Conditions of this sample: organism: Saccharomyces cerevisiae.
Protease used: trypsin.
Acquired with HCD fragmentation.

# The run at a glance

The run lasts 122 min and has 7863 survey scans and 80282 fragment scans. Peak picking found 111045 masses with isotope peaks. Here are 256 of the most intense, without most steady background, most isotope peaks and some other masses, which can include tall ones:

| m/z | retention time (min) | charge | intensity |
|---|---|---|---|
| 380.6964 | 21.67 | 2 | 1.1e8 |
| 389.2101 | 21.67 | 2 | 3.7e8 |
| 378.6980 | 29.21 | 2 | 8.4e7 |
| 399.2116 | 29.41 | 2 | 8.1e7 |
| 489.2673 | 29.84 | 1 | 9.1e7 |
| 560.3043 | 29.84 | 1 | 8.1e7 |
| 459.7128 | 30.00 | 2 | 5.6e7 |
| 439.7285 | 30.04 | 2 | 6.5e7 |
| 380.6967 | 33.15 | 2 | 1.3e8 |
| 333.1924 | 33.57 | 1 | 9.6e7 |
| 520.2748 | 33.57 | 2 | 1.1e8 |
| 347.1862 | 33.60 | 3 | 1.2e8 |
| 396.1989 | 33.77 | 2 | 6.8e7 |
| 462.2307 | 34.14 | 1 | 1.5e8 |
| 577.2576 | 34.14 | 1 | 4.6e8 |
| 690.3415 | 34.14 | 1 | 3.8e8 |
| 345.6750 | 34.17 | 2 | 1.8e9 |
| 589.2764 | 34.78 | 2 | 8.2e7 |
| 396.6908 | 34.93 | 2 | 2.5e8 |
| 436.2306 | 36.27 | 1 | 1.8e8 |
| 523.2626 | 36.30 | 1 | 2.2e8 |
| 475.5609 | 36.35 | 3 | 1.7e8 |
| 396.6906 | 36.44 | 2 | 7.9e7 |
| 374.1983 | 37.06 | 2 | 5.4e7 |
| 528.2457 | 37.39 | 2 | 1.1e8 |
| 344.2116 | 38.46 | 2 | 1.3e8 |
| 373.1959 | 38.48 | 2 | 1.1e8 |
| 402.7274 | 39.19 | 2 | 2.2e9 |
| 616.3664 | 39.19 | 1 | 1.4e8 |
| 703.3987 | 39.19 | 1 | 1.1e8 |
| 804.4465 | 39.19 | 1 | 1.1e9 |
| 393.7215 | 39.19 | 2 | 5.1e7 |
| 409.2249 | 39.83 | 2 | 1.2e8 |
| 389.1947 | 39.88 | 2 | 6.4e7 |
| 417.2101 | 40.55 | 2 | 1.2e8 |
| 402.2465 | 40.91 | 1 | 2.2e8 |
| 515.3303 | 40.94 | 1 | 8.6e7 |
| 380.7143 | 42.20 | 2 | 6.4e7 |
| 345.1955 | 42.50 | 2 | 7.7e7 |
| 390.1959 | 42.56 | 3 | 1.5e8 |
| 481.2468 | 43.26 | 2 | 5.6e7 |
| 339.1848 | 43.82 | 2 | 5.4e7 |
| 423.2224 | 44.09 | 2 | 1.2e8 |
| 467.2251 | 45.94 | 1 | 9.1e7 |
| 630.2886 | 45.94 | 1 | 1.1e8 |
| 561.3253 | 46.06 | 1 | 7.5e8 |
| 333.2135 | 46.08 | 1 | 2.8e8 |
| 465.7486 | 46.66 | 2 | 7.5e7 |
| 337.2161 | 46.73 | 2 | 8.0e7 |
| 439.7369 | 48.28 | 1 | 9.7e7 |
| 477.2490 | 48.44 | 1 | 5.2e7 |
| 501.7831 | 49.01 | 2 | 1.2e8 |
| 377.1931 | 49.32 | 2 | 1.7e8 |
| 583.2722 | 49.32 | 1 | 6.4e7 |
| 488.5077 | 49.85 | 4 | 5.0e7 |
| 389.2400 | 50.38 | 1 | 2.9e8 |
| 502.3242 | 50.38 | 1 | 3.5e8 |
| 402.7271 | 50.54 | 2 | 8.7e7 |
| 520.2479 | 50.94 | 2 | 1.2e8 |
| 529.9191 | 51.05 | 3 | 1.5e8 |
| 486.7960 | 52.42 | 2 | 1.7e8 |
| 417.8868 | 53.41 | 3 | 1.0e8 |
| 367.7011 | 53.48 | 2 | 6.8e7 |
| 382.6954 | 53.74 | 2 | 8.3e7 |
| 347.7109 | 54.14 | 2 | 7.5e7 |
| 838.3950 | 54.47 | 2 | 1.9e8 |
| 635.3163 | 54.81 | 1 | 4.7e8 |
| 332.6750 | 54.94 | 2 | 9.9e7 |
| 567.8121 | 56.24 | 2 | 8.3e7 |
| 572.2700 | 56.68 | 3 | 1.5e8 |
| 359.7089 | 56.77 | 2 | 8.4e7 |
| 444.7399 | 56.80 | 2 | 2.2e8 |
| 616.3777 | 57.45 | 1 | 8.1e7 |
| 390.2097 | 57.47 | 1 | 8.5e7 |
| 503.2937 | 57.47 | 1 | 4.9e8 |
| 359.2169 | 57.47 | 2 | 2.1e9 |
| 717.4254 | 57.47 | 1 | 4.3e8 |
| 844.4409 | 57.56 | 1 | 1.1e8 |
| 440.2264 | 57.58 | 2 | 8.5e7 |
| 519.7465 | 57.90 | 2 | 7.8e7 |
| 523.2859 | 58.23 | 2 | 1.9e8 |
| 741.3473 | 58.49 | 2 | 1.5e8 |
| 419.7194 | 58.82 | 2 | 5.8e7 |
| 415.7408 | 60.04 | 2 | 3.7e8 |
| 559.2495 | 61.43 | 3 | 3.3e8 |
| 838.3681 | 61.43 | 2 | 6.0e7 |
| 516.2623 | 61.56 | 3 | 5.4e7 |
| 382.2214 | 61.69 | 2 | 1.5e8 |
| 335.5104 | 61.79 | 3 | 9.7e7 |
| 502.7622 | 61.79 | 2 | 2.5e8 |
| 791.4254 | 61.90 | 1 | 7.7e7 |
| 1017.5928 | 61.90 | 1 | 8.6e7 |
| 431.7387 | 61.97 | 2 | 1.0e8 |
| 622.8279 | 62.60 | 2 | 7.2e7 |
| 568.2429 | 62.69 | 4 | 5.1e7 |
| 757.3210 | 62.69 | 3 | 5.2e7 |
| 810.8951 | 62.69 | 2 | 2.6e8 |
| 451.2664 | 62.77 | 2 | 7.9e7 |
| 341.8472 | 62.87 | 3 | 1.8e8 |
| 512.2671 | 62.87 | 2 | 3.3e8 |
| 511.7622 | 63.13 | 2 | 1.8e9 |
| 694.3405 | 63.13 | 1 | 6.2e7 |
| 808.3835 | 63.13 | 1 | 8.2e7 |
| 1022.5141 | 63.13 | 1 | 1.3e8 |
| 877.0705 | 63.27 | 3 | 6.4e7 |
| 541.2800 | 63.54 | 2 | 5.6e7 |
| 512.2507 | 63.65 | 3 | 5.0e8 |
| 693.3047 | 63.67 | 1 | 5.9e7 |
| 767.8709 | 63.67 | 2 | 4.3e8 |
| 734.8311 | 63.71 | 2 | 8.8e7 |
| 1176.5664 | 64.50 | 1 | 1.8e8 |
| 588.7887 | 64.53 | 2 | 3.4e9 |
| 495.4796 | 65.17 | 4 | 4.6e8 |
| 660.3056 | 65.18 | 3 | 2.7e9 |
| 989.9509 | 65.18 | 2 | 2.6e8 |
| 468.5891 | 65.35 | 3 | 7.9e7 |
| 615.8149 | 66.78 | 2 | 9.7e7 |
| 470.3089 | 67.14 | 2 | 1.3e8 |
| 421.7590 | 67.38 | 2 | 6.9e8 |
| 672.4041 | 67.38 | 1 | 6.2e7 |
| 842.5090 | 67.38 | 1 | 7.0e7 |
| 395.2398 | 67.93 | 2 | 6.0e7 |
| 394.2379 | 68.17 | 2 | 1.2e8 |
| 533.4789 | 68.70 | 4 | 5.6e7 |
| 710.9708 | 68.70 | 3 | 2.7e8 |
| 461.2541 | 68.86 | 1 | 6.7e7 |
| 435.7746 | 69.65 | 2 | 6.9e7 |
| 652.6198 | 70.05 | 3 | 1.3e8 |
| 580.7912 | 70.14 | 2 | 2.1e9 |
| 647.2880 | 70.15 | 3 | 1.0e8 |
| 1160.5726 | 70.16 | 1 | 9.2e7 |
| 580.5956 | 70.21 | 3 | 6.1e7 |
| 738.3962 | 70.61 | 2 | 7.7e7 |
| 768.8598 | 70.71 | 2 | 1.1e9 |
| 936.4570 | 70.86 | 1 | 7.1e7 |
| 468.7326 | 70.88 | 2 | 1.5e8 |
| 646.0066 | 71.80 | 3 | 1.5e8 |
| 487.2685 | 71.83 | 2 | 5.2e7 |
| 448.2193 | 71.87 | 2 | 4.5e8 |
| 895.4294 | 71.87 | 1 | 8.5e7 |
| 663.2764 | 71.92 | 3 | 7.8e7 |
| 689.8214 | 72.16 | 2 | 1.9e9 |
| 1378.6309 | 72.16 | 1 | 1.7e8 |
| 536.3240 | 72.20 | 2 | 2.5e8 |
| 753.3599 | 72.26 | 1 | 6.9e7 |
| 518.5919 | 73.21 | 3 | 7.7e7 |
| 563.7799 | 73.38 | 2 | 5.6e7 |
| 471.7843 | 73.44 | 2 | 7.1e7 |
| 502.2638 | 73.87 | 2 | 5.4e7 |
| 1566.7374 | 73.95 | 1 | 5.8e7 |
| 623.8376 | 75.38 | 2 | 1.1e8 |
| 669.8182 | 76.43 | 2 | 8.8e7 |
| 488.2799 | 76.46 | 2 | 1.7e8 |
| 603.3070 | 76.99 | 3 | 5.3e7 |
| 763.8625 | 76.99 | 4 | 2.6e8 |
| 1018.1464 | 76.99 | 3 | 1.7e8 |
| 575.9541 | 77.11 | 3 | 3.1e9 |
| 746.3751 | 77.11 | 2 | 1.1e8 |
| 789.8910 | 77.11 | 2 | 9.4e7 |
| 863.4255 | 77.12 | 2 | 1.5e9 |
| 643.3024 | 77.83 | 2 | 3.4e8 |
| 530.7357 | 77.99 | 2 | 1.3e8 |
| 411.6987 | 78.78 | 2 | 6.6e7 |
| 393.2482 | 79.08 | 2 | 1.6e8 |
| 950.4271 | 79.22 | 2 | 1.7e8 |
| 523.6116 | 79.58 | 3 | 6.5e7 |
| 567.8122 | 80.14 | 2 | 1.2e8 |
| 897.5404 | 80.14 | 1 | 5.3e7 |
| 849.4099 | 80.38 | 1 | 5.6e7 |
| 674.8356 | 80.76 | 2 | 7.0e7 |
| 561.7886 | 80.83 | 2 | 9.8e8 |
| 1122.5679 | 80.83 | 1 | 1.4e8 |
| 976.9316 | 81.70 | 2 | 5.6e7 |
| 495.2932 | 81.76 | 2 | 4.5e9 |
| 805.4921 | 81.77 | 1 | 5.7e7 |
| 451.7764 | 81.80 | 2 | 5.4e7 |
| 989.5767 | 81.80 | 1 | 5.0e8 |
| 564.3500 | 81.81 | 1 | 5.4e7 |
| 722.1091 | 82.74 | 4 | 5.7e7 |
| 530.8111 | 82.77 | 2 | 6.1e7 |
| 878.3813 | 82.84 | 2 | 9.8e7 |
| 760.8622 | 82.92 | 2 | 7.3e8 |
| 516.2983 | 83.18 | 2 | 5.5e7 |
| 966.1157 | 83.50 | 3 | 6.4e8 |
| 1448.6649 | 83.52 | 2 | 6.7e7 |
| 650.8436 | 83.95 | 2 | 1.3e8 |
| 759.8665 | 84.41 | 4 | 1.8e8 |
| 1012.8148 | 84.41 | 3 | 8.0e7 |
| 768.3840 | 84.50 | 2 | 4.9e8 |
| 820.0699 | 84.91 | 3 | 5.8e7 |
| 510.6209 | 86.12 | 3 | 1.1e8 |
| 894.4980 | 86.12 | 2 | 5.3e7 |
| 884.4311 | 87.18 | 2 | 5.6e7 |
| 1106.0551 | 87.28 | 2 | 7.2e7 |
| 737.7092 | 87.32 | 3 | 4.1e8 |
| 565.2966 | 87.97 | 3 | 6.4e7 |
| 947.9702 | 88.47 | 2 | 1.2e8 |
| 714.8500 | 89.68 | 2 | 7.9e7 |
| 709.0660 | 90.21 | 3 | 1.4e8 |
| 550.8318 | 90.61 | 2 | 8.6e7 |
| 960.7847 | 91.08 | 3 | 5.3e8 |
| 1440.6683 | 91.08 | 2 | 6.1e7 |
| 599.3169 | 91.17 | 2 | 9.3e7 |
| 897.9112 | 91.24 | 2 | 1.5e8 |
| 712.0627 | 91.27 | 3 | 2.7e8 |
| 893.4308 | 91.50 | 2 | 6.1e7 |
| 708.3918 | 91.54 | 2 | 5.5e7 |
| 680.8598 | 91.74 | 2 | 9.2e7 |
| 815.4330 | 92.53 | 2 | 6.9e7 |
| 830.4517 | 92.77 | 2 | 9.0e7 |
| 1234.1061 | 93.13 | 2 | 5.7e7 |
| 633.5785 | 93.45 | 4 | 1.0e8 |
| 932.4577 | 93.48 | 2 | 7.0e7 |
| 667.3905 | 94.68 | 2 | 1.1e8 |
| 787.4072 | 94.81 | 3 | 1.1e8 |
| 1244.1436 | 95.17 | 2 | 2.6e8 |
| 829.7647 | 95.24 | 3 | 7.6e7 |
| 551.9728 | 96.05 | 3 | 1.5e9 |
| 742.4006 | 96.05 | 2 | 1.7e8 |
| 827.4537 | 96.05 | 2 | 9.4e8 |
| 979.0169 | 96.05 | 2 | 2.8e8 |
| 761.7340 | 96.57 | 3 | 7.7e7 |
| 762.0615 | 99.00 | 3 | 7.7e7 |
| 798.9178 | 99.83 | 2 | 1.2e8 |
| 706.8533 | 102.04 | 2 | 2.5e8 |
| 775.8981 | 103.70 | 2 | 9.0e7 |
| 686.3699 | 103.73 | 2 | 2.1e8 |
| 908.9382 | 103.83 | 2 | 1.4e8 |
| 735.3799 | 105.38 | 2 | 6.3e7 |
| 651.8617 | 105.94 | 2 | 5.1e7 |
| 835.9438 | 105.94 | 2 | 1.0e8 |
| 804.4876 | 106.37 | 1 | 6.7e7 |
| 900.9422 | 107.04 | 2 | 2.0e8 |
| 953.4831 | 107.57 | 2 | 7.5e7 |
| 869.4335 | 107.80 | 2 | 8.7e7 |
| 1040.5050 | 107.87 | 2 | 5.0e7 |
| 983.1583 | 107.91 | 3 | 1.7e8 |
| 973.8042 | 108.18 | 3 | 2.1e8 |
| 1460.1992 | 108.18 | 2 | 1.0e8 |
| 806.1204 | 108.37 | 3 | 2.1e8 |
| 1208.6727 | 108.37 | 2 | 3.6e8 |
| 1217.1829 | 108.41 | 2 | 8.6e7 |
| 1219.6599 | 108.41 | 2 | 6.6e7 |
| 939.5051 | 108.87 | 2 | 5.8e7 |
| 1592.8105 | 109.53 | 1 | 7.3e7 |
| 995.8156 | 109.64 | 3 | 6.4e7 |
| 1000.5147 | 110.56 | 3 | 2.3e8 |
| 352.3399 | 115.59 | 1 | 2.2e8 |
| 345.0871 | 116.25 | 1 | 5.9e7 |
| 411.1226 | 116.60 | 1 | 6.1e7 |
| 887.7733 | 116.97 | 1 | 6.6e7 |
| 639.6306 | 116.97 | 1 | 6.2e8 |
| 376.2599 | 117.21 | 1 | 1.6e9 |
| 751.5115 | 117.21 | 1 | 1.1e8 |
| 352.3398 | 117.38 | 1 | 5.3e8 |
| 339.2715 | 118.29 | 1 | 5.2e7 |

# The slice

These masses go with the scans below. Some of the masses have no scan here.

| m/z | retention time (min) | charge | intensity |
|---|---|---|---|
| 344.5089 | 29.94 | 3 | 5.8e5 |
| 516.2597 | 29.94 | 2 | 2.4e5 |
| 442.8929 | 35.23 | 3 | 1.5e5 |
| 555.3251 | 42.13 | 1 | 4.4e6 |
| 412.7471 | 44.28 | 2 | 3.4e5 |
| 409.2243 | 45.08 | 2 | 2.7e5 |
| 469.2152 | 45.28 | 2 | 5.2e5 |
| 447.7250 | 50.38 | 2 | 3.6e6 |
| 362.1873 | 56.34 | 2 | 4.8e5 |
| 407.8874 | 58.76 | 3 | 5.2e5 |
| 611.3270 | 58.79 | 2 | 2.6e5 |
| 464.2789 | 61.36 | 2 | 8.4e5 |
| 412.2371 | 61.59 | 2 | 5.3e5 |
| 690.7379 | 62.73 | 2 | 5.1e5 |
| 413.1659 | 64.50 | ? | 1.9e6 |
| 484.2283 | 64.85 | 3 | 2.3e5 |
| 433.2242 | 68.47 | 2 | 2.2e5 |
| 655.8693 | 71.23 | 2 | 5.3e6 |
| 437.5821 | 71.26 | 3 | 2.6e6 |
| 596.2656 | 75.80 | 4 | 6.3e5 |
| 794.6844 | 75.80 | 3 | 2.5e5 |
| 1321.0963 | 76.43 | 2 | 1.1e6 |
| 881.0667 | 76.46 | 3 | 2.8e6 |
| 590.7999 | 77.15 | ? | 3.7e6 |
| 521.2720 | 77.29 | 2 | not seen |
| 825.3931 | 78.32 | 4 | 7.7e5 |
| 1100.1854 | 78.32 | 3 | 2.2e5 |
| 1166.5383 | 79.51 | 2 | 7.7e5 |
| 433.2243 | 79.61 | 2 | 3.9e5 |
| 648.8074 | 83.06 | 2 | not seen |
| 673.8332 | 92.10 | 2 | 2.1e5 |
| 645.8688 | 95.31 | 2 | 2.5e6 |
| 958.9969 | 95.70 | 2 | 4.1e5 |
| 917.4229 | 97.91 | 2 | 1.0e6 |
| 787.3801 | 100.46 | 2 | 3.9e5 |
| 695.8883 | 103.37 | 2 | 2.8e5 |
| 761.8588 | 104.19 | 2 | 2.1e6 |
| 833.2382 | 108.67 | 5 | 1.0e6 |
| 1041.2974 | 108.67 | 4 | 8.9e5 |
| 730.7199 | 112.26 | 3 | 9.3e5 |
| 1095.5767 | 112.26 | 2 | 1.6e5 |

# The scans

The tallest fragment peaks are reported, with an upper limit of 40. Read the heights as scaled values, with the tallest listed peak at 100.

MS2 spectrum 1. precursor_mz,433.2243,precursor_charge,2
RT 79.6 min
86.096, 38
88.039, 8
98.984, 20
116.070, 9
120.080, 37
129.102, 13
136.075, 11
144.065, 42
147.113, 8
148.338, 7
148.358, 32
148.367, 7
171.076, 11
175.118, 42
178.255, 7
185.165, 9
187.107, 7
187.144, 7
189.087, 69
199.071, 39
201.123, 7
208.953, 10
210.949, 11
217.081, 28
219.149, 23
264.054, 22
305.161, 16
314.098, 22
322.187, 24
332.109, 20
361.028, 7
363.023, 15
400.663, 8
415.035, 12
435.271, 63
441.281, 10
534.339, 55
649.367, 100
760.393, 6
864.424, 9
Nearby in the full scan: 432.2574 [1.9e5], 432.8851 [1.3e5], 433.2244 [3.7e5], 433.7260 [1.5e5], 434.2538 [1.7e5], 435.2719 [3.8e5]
Rank 1: DTDVLFR 99%
Peak labels: 86.096 -> L/I immonium; 88.039 -> a1; 120.080 -> F immonium; 175.118 -> y1; 189.087 -> a2; 199.071 -> b2-H2O; 217.081 -> b2; 305.161 -> y2-NH3; 314.098 -> b3-H2O; 322.187 -> y2; 332.109 -> b3; 435.271 -> y3; 534.339 -> y4; 649.367 -> y5

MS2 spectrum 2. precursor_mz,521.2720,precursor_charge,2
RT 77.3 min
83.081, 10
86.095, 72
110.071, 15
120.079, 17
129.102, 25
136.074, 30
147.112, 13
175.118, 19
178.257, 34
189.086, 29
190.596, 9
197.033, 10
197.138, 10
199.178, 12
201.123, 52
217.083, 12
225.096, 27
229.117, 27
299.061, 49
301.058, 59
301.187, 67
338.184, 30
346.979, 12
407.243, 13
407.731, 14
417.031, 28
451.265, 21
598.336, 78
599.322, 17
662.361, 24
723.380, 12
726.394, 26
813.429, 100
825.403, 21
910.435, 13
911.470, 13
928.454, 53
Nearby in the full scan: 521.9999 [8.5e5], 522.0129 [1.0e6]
Rank 1: LDSQFIYR 99%
Peak labels: 86.095 -> L/I immonium; 120.079 -> F immonium; 136.074 -> Y immonium; 175.118 -> y1; 201.123 -> a2; 229.117 -> b2; 338.184 -> y2; 451.265 -> y3; 598.336 -> y4; 726.394 -> y5; 813.429 -> y6; 910.435 -> y7-H2O; 928.454 -> y7

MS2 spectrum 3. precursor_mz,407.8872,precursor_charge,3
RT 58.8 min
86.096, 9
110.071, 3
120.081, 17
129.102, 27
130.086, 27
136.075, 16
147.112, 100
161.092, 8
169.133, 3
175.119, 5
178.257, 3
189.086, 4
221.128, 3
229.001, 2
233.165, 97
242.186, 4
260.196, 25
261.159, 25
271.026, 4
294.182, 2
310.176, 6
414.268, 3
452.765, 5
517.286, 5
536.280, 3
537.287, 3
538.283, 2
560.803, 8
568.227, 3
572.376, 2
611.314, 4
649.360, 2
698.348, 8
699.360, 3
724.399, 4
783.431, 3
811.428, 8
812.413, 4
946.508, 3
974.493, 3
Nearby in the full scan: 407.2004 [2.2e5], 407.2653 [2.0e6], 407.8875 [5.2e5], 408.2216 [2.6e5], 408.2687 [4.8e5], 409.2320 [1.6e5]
Rank 1: TSEVRPELYK 99%
Peak labels: 86.096 -> L/I immonium; 129.102 -> y1-H2O; 130.086 -> y1-NH3; 136.075 -> Y immonium; 147.112 -> y1; 161.092 -> a2; 189.086 -> b2; 310.176 -> y2; 452.765 -> y7++; 517.286 -> y8++; 560.803 -> y9++; 649.360 -> y5

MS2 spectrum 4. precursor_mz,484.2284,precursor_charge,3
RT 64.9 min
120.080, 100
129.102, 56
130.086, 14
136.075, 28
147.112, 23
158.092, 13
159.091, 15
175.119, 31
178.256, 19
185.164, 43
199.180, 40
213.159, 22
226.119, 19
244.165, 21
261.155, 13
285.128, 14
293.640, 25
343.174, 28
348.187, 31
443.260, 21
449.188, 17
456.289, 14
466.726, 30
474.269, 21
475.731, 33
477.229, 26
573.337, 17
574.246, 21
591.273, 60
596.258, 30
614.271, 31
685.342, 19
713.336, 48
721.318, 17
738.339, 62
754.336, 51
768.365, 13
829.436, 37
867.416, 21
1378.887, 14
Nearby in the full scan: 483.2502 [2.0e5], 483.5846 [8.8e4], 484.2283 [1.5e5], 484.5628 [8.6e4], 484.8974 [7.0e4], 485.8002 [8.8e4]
Rank 1: NQHSFVFNESNK 99%
Peak labels: 120.080 -> F immonium; 129.102 -> y1-H2O; 130.086 -> y1-NH3; 147.112 -> y1; 261.155 -> y2; 348.187 -> y3; 449.188 -> b4-H2O; 477.229 -> y4; 574.246 -> y5-NH3; 591.273 -> y5; 596.258 -> b5-H2O; 614.271 -> b5; 685.342 -> a6; 713.336 -> b6; 721.318 -> y6-NH3; 738.339 -> y6

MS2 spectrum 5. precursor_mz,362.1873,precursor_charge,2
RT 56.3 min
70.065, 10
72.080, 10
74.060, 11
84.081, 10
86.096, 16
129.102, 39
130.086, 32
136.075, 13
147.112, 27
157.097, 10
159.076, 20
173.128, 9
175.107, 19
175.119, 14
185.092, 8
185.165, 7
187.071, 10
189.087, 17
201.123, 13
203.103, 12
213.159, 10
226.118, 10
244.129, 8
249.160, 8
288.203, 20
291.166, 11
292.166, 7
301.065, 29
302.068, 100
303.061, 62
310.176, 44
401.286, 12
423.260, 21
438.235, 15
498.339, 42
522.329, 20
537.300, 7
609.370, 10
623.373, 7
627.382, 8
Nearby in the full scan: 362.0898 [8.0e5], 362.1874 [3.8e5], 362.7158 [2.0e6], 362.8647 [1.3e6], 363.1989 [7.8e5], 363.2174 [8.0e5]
Rank 1: DAVFGSK 98%
Peak labels: 72.080 -> V immonium; 84.081 -> K-NH3 immonium; 129.102 -> y1-H2O; 130.086 -> y1-NH3; 147.112 -> y1; 159.076 -> a2; 187.071 -> b2; 291.166 -> y3; 438.235 -> y4; 537.300 -> y5

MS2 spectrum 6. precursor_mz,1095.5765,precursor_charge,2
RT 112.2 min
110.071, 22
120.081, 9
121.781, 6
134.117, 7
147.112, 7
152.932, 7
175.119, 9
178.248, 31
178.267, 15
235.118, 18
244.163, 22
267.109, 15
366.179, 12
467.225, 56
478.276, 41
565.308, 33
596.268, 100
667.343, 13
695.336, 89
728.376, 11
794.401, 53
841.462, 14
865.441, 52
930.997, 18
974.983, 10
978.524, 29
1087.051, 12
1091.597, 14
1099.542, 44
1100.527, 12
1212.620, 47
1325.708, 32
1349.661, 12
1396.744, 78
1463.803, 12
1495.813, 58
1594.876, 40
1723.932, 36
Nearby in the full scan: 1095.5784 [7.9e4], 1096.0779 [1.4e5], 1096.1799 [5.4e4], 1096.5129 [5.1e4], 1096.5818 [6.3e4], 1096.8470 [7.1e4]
Rank 1: (ac)-SSIHEVVALIEELYSPHPK 99%
Peak labels: 110.071 -> H immonium; 147.112 -> y1; 235.118 -> int(PH); 244.163 -> y2; 267.109 -> int(HE); 366.179 -> int(HEV); 467.225 -> b4; 478.276 -> y4; 565.308 -> y5; 596.268 -> b5; 667.343 -> a6; 695.336 -> b6; 728.376 -> y6; 794.401 -> b7; 841.462 -> y7; 865.441 -> b8; 930.997 -> y16++; 978.524 -> b9; 1087.051 -> p-NH3++; 1091.597 -> b10; 1099.542 -> y9; 1212.620 -> y10; 1325.708 -> y11; 1396.744 -> y12; 1495.813 -> y13; 1594.876 -> y14; 1723.932 -> y15

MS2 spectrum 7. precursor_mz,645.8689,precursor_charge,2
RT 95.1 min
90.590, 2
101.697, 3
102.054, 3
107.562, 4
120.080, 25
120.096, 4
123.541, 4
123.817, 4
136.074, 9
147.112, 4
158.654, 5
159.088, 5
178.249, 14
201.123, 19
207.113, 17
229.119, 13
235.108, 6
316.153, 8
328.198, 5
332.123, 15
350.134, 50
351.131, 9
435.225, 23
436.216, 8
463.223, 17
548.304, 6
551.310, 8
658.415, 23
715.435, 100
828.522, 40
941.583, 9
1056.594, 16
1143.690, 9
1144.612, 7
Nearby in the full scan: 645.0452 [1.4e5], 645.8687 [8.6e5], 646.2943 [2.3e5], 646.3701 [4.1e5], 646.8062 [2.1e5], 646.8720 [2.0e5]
Rank 1: FSDLIGPSTLIK 99%
Peak labels: 120.080 -> F immonium; 147.112 -> y1; 201.123 -> int(DL-CO); 207.113 -> a2; 229.119 -> int(DL); 235.108 -> b2; 316.153 -> int(SDL); 332.123 -> b3-H2O; 350.134 -> b3; 435.225 -> a4; 463.223 -> b4; 658.415 -> y6; 715.435 -> y7; 828.522 -> y8; 1144.612 -> b11

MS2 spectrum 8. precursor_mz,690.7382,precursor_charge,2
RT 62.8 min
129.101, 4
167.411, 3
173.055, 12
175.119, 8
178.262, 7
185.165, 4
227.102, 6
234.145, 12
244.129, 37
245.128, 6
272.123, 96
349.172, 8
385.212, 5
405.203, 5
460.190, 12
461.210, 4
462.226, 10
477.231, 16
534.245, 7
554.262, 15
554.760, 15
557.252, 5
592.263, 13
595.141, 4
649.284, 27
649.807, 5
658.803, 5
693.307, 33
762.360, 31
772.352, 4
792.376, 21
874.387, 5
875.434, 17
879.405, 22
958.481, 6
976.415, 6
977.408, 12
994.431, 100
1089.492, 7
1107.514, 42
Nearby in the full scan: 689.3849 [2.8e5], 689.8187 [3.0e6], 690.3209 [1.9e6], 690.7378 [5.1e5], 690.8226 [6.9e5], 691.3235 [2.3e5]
Rank 1: unidentified

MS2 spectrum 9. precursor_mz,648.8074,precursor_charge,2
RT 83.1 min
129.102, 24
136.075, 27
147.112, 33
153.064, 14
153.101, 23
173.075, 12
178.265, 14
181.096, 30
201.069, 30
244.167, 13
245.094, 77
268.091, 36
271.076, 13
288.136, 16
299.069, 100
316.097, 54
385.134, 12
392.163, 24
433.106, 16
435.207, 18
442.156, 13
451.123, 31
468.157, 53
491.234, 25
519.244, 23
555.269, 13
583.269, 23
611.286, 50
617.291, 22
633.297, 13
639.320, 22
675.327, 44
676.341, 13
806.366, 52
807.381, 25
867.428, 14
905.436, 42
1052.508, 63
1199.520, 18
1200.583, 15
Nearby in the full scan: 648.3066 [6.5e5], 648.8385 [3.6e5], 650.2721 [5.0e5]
Rank 1: PM(ox)FVMGVNEEK 90%
Peak labels: 129.102 -> y1-H2O; 147.112 -> y1; 181.096 -> b2-CH4SO; 245.094 -> b2; 288.136 -> int(VMG); 392.163 -> b3; 435.207 -> int(FVMG); 491.234 -> b4; 519.244 -> y4; 675.327 -> y6; 806.366 -> y7; 905.436 -> y8; 1052.508 -> y9; 1199.520 -> y10

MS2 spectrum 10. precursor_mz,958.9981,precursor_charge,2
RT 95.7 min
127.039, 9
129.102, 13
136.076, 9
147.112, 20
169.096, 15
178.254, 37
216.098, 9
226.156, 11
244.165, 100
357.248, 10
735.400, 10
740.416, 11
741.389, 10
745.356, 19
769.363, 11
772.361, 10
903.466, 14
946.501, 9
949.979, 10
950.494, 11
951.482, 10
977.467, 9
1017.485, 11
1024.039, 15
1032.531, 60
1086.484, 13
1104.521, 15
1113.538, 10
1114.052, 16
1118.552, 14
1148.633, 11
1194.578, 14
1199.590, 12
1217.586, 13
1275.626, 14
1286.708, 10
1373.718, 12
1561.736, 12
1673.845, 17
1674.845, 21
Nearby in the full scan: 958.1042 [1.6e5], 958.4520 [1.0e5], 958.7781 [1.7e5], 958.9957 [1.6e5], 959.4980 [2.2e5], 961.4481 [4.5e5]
Rank 1: PAFQTSHTFSIGSQALPK 99%
Peak labels: 129.102 -> y1-H2O; 147.112 -> y1; 169.096 -> b2; 216.098 -> int(SQ); 226.156 -> y2-H2O; 244.165 -> y2; 357.248 -> y3; 745.356 -> b14++; 769.363 -> b7; 772.361 -> b15-NH3++; 949.979 -> p-H2O++; 950.494 -> p-NH3++; 1017.485 -> b9; 1086.484 -> b10-H2O; 1104.521 -> b10; 1148.633 -> y11; 1199.590 -> b11-H2O; 1217.586 -> b11; 1673.845 -> b16; 1674.845 -> b16 isotope

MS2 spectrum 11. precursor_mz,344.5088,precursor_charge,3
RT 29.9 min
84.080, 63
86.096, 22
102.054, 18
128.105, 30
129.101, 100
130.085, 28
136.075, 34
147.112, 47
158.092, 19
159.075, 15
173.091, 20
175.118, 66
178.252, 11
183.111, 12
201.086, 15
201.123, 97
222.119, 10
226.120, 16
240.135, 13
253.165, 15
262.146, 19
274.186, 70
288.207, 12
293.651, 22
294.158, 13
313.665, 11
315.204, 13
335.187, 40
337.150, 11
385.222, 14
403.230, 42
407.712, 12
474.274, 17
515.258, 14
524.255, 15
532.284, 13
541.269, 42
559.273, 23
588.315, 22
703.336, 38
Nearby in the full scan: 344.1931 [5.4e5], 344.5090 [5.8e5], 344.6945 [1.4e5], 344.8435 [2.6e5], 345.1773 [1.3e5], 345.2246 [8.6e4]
Rank 1: AEKDNAEVR 99%
Peak labels: 84.080 -> K-NH3 immonium; 102.054 -> E immonium; 158.092 -> y1-NH3; 173.091 -> a2; 175.118 -> y1; 201.086 -> b2; 274.186 -> y2; 385.222 -> y3-H2O; 403.230 -> y3; 407.712 -> y7-NH3++; 474.274 -> y4; 588.315 -> y5; 703.336 -> y6

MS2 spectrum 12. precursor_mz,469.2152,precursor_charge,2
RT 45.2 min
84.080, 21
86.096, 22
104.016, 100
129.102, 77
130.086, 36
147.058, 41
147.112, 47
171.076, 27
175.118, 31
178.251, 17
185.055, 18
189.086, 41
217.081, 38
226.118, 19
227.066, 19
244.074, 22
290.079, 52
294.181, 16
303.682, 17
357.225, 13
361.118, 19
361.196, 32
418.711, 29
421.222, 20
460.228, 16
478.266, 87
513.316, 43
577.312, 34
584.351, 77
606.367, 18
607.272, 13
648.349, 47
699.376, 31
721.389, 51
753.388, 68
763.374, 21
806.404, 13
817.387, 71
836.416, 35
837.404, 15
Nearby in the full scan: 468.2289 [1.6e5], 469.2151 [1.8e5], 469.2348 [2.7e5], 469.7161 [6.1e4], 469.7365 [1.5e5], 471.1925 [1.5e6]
Rank 1: C[+71.0371]DAGVVM[+15.9949]R 90%
Peak labels: 147.058 -> a1; 175.118 -> y1; 290.079 -> b2; 357.225 -> y3-CH4SO; 361.118 -> b3; 421.222 -> y3; 513.316 -> y5-CH4SO; 577.312 -> y5; 584.351 -> y6-CH4SO; 648.349 -> y6; 699.376 -> y7-CH4SO; 763.374 -> y7

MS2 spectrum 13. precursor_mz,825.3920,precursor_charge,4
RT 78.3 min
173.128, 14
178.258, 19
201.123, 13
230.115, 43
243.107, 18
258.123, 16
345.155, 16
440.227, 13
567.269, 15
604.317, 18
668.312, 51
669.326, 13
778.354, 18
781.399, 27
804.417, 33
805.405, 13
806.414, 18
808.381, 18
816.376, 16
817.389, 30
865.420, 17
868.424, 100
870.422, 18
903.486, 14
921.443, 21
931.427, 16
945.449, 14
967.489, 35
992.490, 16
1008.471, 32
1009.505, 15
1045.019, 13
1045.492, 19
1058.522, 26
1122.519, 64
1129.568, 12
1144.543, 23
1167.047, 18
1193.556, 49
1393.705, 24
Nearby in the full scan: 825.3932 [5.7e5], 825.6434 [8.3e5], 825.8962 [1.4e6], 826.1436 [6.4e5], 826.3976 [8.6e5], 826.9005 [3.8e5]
Rank 1: TQVPHVYTMSPTKEEMTQNEVSITC[+71.0371]M[+15.9949]VK 90%
Peak labels: 230.115 -> b2; 567.269 -> y4; 604.317 -> y5-CH4SO; 668.312 -> y5; 781.399 -> y6; 868.424 -> y7; 921.443 -> b16-H2O++; 967.489 -> y8; 1144.543 -> b10; 1193.556 -> y10-NH3

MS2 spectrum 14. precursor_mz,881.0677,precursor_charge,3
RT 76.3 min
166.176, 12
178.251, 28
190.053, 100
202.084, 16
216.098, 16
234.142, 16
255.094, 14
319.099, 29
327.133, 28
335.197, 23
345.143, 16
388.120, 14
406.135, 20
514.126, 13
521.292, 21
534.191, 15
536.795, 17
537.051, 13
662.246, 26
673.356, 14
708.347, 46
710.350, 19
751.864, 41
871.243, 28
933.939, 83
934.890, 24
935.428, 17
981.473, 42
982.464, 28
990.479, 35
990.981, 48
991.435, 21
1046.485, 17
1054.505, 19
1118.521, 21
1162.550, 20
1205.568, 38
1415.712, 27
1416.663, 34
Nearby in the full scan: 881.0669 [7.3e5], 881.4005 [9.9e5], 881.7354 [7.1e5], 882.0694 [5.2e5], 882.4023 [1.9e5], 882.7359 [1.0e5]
Rank 1: [+42.0106]-M[+15.9949]ESQQLSNYSPISHGSAC[+71.0371]ASVTSK 90%
Peak labels: 190.053 -> b1; 202.084 -> int(SN); 216.098 -> int(SQ); 234.142 -> y2; 319.099 -> b2; 327.133 -> int(ESQ-H2O); 335.197 -> y3; 345.143 -> int(ESQ); 388.120 -> b3-H2O; 406.135 -> b3; 521.292 -> y5; 534.191 -> b4; 662.246 -> b5; 708.347 -> y14++; 751.864 -> y15++; 933.939 -> y18++; 981.473 -> y10; 990.479 -> y19++; 990.981 -> y19++ isotope; 1054.505 -> y20++; 1118.521 -> y11; 1205.568 -> y12; 1415.712 -> y14

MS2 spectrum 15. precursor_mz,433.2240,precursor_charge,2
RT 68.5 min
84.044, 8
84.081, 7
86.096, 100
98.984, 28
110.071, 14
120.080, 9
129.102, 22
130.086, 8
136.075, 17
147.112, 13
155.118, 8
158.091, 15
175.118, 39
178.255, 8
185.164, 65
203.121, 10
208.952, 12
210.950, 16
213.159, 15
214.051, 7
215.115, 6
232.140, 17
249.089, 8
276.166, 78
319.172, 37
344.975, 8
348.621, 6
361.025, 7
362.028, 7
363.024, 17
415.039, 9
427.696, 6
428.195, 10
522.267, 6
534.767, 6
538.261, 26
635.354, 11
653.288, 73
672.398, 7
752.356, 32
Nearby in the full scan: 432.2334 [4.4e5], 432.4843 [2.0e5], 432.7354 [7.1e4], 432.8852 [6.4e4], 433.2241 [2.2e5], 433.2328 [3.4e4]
Rank 1: IVDFDTR 99%
Peak labels: 86.096 -> L/I immonium; 120.080 -> F immonium; 158.091 -> y1-NH3; 175.118 -> y1; 185.164 -> a2; 213.159 -> b2; 276.166 -> y2; 538.261 -> y4; 653.288 -> y5; 752.356 -> y6

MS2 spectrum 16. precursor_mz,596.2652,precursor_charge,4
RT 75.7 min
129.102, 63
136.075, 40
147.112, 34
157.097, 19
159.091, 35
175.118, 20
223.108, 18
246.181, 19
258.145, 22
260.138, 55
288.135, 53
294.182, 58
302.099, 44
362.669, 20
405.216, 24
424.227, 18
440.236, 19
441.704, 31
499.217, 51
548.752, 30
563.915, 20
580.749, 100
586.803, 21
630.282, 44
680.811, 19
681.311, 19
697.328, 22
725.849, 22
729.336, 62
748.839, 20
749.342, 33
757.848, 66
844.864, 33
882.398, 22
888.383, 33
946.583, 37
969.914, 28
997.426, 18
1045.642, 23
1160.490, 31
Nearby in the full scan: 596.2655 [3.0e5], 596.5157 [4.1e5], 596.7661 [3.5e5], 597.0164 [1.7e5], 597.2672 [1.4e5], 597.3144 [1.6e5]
Rank 1: GVTWYSC[+71.0371]GPTVYDASHM[+15.9949]GHAR 90%
Peak labels: 129.102 -> a2; 136.075 -> Y immonium; 157.097 -> b2; 159.091 -> W immonium; 175.118 -> y1; 258.145 -> b3; 260.138 -> int(TW-CO); 288.135 -> int(TW); 362.669 -> y6++; 440.236 -> y4; 441.704 -> y8++; 499.217 -> y9++; 548.752 -> y10-CH4SO++; 580.749 -> y10++; 630.282 -> y11++; 680.811 -> y12++; 681.311 -> y12++ isotope; 725.849 -> y14-CH4SO++; 729.336 -> y13++; 748.839 -> y14-H2O++; 749.342 -> y14-H2O++ isotope; 757.848 -> y14++; 844.864 -> y15++; 882.398 -> y8; 888.383 -> y16++; 969.914 -> y17++; 997.426 -> y9; 1160.490 -> y10

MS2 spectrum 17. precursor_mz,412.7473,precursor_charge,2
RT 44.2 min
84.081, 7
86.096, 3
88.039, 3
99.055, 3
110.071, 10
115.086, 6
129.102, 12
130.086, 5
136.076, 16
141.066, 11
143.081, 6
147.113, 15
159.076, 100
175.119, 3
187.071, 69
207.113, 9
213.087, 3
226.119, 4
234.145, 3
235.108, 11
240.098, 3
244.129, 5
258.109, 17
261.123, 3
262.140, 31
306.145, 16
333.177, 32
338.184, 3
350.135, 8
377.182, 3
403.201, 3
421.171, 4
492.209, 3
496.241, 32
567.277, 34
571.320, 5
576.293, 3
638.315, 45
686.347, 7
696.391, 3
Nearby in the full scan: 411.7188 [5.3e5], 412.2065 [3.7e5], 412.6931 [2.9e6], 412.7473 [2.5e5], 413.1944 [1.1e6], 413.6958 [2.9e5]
Rank 1: KSYIVSK 90%
Peak labels: 84.081 -> K-NH3 immonium; 86.096 -> L/I immonium; 129.102 -> y1-H2O; 130.086 -> y1-NH3; 136.076 -> Y immonium; 147.113 -> y1; 234.145 -> y2; 696.391 -> y6
Apparently also in the isolation window: DAAAYADK, 2+, precursor 412.69. Ions: 187.071 -> b2; 258.109 -> b3; 262.140 -> y2; 333.177 -> y3; 492.209 -> b5; 496.241 -> y4; 567.277 -> y5; 638.315 -> y6

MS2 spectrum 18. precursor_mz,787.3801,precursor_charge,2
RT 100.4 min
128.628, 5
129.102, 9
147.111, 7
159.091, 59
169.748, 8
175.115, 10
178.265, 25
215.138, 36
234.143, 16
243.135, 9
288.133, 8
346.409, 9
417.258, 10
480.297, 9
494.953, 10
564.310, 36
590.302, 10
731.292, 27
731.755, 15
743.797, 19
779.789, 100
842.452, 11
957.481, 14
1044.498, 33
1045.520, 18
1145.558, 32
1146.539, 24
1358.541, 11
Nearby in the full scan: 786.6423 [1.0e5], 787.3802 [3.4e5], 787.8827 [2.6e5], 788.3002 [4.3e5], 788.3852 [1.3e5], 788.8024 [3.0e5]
Rank 1: EIWTSDFNTFVSK 99%
Peak labels: 129.102 -> y1-H2O; 147.111 -> y1; 159.091 -> W immonium; 215.138 -> a2; 234.143 -> y2; 243.135 -> b2; 288.133 -> int(WT); 564.310 -> y5-NH3; 842.452 -> y7; 957.481 -> y8; 1044.498 -> y9; 1145.558 -> y10

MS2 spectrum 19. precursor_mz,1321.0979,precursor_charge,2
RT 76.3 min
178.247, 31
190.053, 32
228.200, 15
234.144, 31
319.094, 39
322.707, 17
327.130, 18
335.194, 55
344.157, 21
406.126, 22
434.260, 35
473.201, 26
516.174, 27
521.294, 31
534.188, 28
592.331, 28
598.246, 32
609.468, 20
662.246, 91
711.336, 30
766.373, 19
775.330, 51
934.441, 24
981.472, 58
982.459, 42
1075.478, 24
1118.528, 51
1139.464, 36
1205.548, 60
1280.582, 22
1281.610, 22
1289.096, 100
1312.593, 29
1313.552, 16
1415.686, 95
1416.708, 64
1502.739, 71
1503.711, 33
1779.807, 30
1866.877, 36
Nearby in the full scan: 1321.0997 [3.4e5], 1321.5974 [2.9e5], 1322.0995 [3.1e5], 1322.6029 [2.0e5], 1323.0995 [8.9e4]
The same neutral mass as scan 14, in a different charge state and at about the same time. Recurring here: scan 14's b5, y2, y3, y5, y10, y11, y12 and y14.
Rank 1: [+42.0106]-M[+15.9949]ESQQLSNYSPISHGSAC[+71.0371]ASVTSK 90%
Peak labels: 190.053 -> b1; 234.144 -> y2; 319.094 -> b2; 335.194 -> y3; 344.157 -> int(SQQ); 406.126 -> b3; 434.260 -> y4; 473.201 -> int(ESQQ); 516.174 -> b4-H2O; 521.294 -> y5; 534.188 -> b4; 592.331 -> y6; 598.246 -> b5-CH4SO; 662.246 -> b5; 766.373 -> y7; 775.330 -> b6; 981.472 -> y10; 1118.528 -> y11; 1139.464 -> b9; 1205.548 -> y12; 1289.096 -> p-CH4SO++; 1312.593 -> p-NH3++; 1415.686 -> y14; 1502.739 -> y15; 1779.807 -> y17; 1866.877 -> y18

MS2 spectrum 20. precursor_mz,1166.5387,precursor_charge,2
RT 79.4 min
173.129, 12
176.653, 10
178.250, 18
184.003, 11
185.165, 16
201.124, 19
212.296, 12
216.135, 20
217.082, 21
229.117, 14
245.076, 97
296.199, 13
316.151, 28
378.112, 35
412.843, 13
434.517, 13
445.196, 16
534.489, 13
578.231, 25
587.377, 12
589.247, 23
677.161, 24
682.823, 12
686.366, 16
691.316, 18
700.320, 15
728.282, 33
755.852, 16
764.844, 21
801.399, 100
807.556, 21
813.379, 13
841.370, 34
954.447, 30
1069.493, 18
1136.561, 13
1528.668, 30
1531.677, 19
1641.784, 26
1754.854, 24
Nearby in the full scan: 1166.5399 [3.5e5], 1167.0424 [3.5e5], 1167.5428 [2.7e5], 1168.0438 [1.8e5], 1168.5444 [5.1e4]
Rank 1: LVSKEEDPGNENSEIISIDED 90%
Peak labels: 173.129 -> int(IS-CO); 185.165 -> a2; 201.124 -> int(IS); 216.135 -> int(SK); 217.082 -> int(SE); 229.117 -> int(ID); 245.076 -> y2-H2O; 316.151 -> int(SID); 378.112 -> y3; 445.196 -> int(SIDE); 578.231 -> y5; 686.366 -> b6; 691.316 -> y6; 700.320 -> b13++; 764.844 -> b14++; 801.399 -> b7; 1528.668 -> b14; 1531.677 -> y14; 1641.784 -> b15; 1754.854 -> b16

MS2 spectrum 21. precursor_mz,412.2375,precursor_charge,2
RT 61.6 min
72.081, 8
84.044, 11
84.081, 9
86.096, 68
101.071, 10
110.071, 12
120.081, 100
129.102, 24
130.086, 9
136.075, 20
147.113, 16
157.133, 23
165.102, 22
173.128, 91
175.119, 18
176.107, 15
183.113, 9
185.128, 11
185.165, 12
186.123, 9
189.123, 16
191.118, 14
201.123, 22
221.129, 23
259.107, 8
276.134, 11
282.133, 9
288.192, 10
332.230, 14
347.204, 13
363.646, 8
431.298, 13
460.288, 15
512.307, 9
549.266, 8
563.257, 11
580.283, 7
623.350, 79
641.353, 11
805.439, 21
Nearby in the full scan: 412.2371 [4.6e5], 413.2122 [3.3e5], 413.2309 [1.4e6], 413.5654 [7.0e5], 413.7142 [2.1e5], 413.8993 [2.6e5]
Rank 1: TVYLTAR 70%
Peak labels: 72.081 -> V immonium; 86.096 -> L/I immonium; 136.075 -> Y immonium; 173.128 -> a2; 175.119 -> y1; 183.113 -> b2-H2O; 201.123 -> b2; 347.204 -> y3; 460.288 -> y4; 623.350 -> y5

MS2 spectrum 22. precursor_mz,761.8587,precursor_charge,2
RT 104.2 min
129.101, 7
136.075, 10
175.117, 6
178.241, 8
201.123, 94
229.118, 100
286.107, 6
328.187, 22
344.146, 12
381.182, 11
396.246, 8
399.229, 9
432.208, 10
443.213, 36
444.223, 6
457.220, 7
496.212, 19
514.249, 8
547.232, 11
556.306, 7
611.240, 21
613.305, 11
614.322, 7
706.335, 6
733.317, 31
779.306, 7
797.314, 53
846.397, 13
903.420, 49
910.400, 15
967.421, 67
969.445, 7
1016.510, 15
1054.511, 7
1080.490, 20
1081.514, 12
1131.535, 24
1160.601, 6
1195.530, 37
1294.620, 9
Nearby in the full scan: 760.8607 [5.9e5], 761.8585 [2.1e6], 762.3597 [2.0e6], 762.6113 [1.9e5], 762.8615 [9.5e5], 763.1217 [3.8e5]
Rank 1: DLVDLGIWDDSM(ox)K 99%
Peak labels: 201.123 -> a2; 229.118 -> b2; 328.187 -> b3; 381.182 -> y3; 432.208 -> y4-CH4SO; 443.213 -> b4; 496.212 -> y4; 556.306 -> b5; 611.240 -> y5; 733.317 -> y6-CH4SO; 779.306 -> y6-H2O; 797.314 -> y6; 846.397 -> y7-CH4SO; 903.420 -> y8-CH4SO; 910.400 -> y7; 967.421 -> y8; 1016.510 -> y9-CH4SO; 1080.490 -> y9; 1131.535 -> y10-CH4SO; 1195.530 -> y10; 1294.620 -> y11

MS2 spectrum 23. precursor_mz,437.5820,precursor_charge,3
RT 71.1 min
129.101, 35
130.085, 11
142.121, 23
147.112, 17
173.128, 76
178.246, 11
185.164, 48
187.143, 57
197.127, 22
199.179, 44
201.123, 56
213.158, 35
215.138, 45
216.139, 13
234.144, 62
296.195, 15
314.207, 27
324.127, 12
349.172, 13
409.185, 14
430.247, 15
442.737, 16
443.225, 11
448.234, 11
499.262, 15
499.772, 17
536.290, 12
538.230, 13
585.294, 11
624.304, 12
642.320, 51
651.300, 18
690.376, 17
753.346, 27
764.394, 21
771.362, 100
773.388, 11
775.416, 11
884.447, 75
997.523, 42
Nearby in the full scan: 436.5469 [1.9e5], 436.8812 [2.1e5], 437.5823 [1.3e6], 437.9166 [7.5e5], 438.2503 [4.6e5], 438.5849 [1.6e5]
Rank 1: ITVLIEGHVDSK 99%
Peak labels: 129.101 -> y1-H2O; 130.085 -> y1-NH3; 147.112 -> y1; 173.128 -> int(TV-CO); 185.164 -> int(VL-CO); 187.143 -> a2; 197.127 -> b2-H2O; 201.123 -> int(TV); 213.158 -> int(VL); 215.138 -> b2; 216.139 -> b2 isotope; 234.144 -> y2; 296.195 -> b3-H2O; 314.207 -> b3; 324.127 -> int(EGH); 349.172 -> y3; 409.185 -> int(GHVD); 448.234 -> y4; 499.262 -> y9++; 585.294 -> y5; 624.304 -> y6-H2O; 642.320 -> y6; 753.346 -> y7-H2O; 771.362 -> y7; 884.447 -> y8; 997.523 -> y9

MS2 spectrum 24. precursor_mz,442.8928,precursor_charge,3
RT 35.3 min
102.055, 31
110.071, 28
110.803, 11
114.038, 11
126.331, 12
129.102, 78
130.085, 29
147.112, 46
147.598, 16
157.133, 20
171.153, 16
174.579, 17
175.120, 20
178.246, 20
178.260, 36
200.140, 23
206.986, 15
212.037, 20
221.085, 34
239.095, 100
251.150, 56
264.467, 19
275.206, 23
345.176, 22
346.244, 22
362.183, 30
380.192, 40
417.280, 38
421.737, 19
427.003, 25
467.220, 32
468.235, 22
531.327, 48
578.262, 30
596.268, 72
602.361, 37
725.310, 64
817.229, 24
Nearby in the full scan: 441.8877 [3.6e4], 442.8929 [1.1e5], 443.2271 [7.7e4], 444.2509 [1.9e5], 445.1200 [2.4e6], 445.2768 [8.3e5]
Rank 1: HLESEEANAAKK 99%
Peak labels: 102.055 -> E immonium; 110.071 -> H immonium; 129.102 -> y1-H2O; 130.085 -> y1-NH3; 147.112 -> y1; 200.140 -> int(AK); 251.150 -> b2; 275.206 -> y2; 346.244 -> y3; 362.183 -> b3-H2O; 380.192 -> b3; 417.280 -> y4; 467.220 -> b4; 531.327 -> y5; 578.262 -> b5-H2O; 596.268 -> b5; 602.361 -> y6; 725.310 -> b6

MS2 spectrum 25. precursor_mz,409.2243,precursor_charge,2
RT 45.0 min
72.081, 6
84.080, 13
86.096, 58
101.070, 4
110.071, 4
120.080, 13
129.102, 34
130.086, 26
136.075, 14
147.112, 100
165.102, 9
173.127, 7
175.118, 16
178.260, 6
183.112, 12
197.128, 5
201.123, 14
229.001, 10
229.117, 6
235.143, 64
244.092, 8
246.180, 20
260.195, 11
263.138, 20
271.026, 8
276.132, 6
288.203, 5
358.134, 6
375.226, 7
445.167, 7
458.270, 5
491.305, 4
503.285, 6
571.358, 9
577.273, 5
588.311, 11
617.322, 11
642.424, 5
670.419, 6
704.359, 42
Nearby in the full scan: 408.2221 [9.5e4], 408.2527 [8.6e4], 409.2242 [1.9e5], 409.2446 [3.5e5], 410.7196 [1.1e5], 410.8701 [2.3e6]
Rank 1: ISNQDLK 99%
Peak labels: 84.080 -> K-NH3 immonium; 86.096 -> L/I immonium; 101.070 -> Q immonium; 129.102 -> y1-H2O; 130.086 -> y1-NH3; 147.112 -> y1; 173.127 -> a2; 183.112 -> b2-H2O; 201.123 -> b2; 229.117 -> int(DL); 244.092 -> int(QD); 260.195 -> y2; 358.134 -> int(NQD); 375.226 -> y3; 445.167 -> int(SNQD); 503.285 -> y4; 617.322 -> y5; 704.359 -> y6

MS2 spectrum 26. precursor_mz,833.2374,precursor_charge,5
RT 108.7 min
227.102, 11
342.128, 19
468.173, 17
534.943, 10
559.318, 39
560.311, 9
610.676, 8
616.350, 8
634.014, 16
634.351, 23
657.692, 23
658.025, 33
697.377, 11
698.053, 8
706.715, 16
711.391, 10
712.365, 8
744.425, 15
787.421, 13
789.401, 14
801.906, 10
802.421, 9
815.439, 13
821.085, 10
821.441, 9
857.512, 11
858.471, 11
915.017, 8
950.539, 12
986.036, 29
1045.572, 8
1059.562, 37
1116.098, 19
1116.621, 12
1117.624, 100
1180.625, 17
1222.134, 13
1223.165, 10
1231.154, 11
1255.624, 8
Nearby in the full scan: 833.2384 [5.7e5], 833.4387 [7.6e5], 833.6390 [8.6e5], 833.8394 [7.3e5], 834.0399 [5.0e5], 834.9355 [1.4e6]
Rank 1: LASDHQHPQLQPIHILAAFIETPEDGSVPYLQNLIEK 90%
Peak labels: 227.102 -> int(PE); 342.128 -> int(PED); 534.943 -> b14+++; 559.318 -> y9++; 634.014 -> b17+++; 634.351 -> b17+++ isotope; 657.692 -> b18+++; 658.025 -> b18+++ isotope; 706.715 -> b19+++; 744.425 -> y6; 787.421 -> b21+++; 801.906 -> b14++; 857.512 -> y7; 986.036 -> b18++; 1059.562 -> b19++; 1116.098 -> b20++; 1117.624 -> y9; 1180.625 -> b21++; 1222.134 -> b22-H2O++; 1231.154 -> b22++; 1255.624 -> b11

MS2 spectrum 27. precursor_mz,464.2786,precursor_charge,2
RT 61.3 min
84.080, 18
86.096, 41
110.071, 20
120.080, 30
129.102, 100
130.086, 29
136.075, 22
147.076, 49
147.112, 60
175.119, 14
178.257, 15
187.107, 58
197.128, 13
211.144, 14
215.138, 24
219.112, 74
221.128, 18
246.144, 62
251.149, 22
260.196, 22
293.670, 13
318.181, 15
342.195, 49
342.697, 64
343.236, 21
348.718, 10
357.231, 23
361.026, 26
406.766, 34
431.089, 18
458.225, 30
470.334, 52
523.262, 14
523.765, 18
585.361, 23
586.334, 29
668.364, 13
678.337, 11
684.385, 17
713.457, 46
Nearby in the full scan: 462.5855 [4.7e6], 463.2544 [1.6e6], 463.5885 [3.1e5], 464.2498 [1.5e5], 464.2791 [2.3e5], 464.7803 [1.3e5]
Rank 1: DVKDPILK 99%
Peak labels: 84.080 -> K-NH3 immonium; 86.096 -> L/I immonium; 129.102 -> y1-H2O; 130.086 -> y1-NH3; 147.112 -> y1; 187.107 -> a2; 260.196 -> y2; 348.718 -> y6-NH3++; 357.231 -> y6++; 406.766 -> y7++; 458.225 -> b4; 470.334 -> y4; 585.361 -> y5; 668.364 -> b6; 713.457 -> y6

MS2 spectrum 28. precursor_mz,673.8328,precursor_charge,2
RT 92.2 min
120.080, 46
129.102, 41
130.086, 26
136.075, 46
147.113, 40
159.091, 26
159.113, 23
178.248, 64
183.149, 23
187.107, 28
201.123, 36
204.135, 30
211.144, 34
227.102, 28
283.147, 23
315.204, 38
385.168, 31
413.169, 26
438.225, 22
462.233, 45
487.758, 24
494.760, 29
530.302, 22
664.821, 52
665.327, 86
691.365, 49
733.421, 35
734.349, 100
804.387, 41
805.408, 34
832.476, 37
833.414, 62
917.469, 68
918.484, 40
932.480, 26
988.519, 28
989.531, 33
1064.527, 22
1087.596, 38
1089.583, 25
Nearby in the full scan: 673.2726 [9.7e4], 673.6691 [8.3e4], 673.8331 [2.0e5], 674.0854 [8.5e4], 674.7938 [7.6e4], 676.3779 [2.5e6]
Rank 1: QSDVLNDIWEK 85%
Peak labels: 129.102 -> y1-H2O; 130.086 -> y1-NH3; 147.113 -> y1; 159.091 -> W immonium; 413.169 -> b4-NH3; 462.233 -> y3; 664.821 -> p-H2O++; 665.327 -> p-NH3++; 804.387 -> y6; 917.469 -> y7

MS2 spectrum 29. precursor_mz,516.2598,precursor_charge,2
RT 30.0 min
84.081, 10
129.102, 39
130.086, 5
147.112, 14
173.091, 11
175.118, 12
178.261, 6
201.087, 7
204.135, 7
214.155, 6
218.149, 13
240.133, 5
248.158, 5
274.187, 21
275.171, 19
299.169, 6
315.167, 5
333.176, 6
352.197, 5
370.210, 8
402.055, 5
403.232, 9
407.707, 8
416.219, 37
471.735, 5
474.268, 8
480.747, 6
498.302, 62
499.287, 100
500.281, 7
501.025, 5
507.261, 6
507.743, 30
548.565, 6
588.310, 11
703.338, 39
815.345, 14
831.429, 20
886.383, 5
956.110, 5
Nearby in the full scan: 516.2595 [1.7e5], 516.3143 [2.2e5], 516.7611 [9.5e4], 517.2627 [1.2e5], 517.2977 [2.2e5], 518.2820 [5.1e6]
Same neutral mass as scan 11, at another charge and at about the same time. Shared peaks include that scan's b2, y1, y2, y3, y4, y5 and y6.
Rank 1: AEKDNAEVR 99%
Peak labels: 84.081 -> K-NH3 immonium; 173.091 -> a2; 175.118 -> y1; 201.087 -> b2; 274.187 -> y2; 403.232 -> y3; 407.707 -> y7-NH3++; 416.219 -> y7++; 471.735 -> y8-H2O++; 474.268 -> y4; 507.743 -> p-NH3++; 588.310 -> y5; 703.338 -> y6; 831.429 -> y7

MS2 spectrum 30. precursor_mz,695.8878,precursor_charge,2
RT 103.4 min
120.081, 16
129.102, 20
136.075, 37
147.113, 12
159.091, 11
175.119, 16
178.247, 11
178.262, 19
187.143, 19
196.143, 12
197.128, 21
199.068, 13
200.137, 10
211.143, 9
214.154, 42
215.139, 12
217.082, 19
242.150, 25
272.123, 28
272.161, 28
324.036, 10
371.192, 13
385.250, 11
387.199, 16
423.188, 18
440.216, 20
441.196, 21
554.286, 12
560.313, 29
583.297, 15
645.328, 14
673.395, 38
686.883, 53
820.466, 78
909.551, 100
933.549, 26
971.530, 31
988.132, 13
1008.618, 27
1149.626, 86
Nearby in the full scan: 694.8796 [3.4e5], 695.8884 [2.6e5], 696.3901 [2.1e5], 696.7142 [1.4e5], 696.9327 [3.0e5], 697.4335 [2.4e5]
Rank 1: QLSEIFINAISR 99%
Peak labels: 120.081 -> F immonium; 175.119 -> y1; 214.154 -> a2; 217.082 -> int(SE); 242.150 -> b2; 272.161 -> int(AIS); 440.216 -> b4-H2O; 441.196 -> b4-NH3; 554.286 -> b5-NH3; 560.313 -> y5; 673.395 -> y6; 686.883 -> p-H2O++; 820.466 -> y7; 933.549 -> y8; 1149.626 -> y10

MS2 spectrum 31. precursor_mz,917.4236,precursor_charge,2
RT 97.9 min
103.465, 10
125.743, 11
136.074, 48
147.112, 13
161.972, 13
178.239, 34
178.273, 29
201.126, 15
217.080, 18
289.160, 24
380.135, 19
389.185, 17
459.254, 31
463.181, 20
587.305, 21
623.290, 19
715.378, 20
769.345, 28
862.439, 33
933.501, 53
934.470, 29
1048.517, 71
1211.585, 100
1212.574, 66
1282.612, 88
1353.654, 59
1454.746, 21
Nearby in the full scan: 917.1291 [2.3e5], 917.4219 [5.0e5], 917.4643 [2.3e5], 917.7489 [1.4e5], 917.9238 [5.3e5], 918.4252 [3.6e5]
Rank 1: TDYTAAYDAFQQAVNR 99%
Peak labels: 136.074 -> Y immonium; 217.080 -> b2; 289.160 -> y2; 463.181 -> b4-H2O; 715.378 -> y6; 862.439 -> y7; 933.501 -> y8; 1048.517 -> y9; 1211.585 -> y10; 1282.612 -> y11; 1353.654 -> y12

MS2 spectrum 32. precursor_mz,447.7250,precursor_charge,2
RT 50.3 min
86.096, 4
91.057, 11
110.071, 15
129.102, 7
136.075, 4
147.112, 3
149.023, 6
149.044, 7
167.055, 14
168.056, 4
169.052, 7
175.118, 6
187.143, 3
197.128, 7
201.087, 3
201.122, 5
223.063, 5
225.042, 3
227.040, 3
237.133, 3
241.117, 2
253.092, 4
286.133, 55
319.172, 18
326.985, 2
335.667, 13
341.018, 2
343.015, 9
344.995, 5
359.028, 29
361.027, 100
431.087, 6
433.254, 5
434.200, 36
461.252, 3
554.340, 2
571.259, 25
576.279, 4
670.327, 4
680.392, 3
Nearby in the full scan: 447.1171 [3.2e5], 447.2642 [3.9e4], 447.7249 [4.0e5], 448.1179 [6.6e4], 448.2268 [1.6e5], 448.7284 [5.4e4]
Rank 1: (pyro)-QIVHDSGR 99%
Peak labels: 86.096 -> L/I immonium; 110.071 -> H immonium; 175.118 -> y1; 197.128 -> a2; 237.133 -> int(VH); 253.092 -> int(HD); 286.133 -> y5++; 319.172 -> y3; 335.667 -> y6++; 433.254 -> a4; 434.200 -> y4; 461.252 -> b4; 571.259 -> y5; 576.279 -> b5; 670.327 -> y6

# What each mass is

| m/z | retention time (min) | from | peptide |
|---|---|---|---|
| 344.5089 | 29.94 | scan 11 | AEKDNAEVR |
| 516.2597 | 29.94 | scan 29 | AEKDNAEVR |
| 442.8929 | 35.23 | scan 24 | HLESEEANAAKK |
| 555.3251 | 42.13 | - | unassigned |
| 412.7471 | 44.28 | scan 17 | KSYIVSK |
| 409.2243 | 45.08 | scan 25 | ISNQDLK |
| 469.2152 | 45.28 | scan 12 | C[+71.0371]DAGVVM[+15.9949]R |
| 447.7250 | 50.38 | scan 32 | (pyro)-QIVHDSGR |
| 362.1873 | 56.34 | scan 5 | DAVFGSK |
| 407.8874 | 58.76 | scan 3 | TSEVRPELYK |
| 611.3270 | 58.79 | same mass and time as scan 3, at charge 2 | TSEVRPELYK |
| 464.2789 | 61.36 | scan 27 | DVKDPILK |
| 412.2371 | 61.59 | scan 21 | TVYLTAR (uncertain) |
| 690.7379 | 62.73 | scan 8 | unassigned |
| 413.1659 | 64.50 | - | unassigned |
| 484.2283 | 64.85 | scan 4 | NQHSFVFNESNK |
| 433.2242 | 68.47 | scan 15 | IVDFDTR |
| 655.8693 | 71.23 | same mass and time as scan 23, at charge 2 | ITVLIEGHVDSK |
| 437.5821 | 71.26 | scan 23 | ITVLIEGHVDSK |
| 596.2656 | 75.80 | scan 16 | GVTWYSC[+71.0371]GPTVYDASHM[+15.9949]GHAR |
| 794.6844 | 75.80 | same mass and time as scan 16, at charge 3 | GVTWYSC[+71.0371]GPTVYDASHM[+15.9949]GHAR |
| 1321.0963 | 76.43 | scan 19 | [+42.0106]-M[+15.9949]ESQQLSNYSPISHGSAC[+71.0371]ASVTSK |
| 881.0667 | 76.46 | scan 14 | [+42.0106]-M[+15.9949]ESQQLSNYSPISHGSAC[+71.0371]ASVTSK |
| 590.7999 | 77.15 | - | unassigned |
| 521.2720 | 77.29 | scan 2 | LDSQFIYR |
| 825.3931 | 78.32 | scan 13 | TQVPHVYTMSPTKEEMTQNEVSITC[+71.0371]M[+15.9949]VK |
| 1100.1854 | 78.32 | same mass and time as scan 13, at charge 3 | TQVPHVYTMSPTKEEMTQNEVSITC[+71.0371]M[+15.9949]VK |
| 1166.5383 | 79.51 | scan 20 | LVSKEEDPGNENSEIISIDED |
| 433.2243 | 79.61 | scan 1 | DTDVLFR |
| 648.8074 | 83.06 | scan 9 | PM(ox)FVMGVNEEK |
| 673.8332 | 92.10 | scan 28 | QSDVLNDIWEK |
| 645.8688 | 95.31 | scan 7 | FSDLIGPSTLIK |
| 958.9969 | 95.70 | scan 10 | PAFQTSHTFSIGSQALPK |
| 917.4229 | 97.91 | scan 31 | TDYTAAYDAFQQAVNR |
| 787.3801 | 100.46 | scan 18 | EIWTSDFNTFVSK |
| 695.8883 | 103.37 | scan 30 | QLSEIFINAISR |
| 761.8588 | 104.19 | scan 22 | DLVDLGIWDDSM(ox)K |
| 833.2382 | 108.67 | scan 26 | LASDHQHPQLQPIHILAAFIETPEDGSVPYLQNLIEK |
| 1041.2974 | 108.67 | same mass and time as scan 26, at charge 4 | LASDHQHPQLQPIHILAAFIETPEDGSVPYLQNLIEK |
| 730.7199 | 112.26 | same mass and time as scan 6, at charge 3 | (ac)-SSIHEVVALIEELYSPHPK |
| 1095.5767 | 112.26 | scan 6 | (ac)-SSIHEVVALIEELYSPHPK |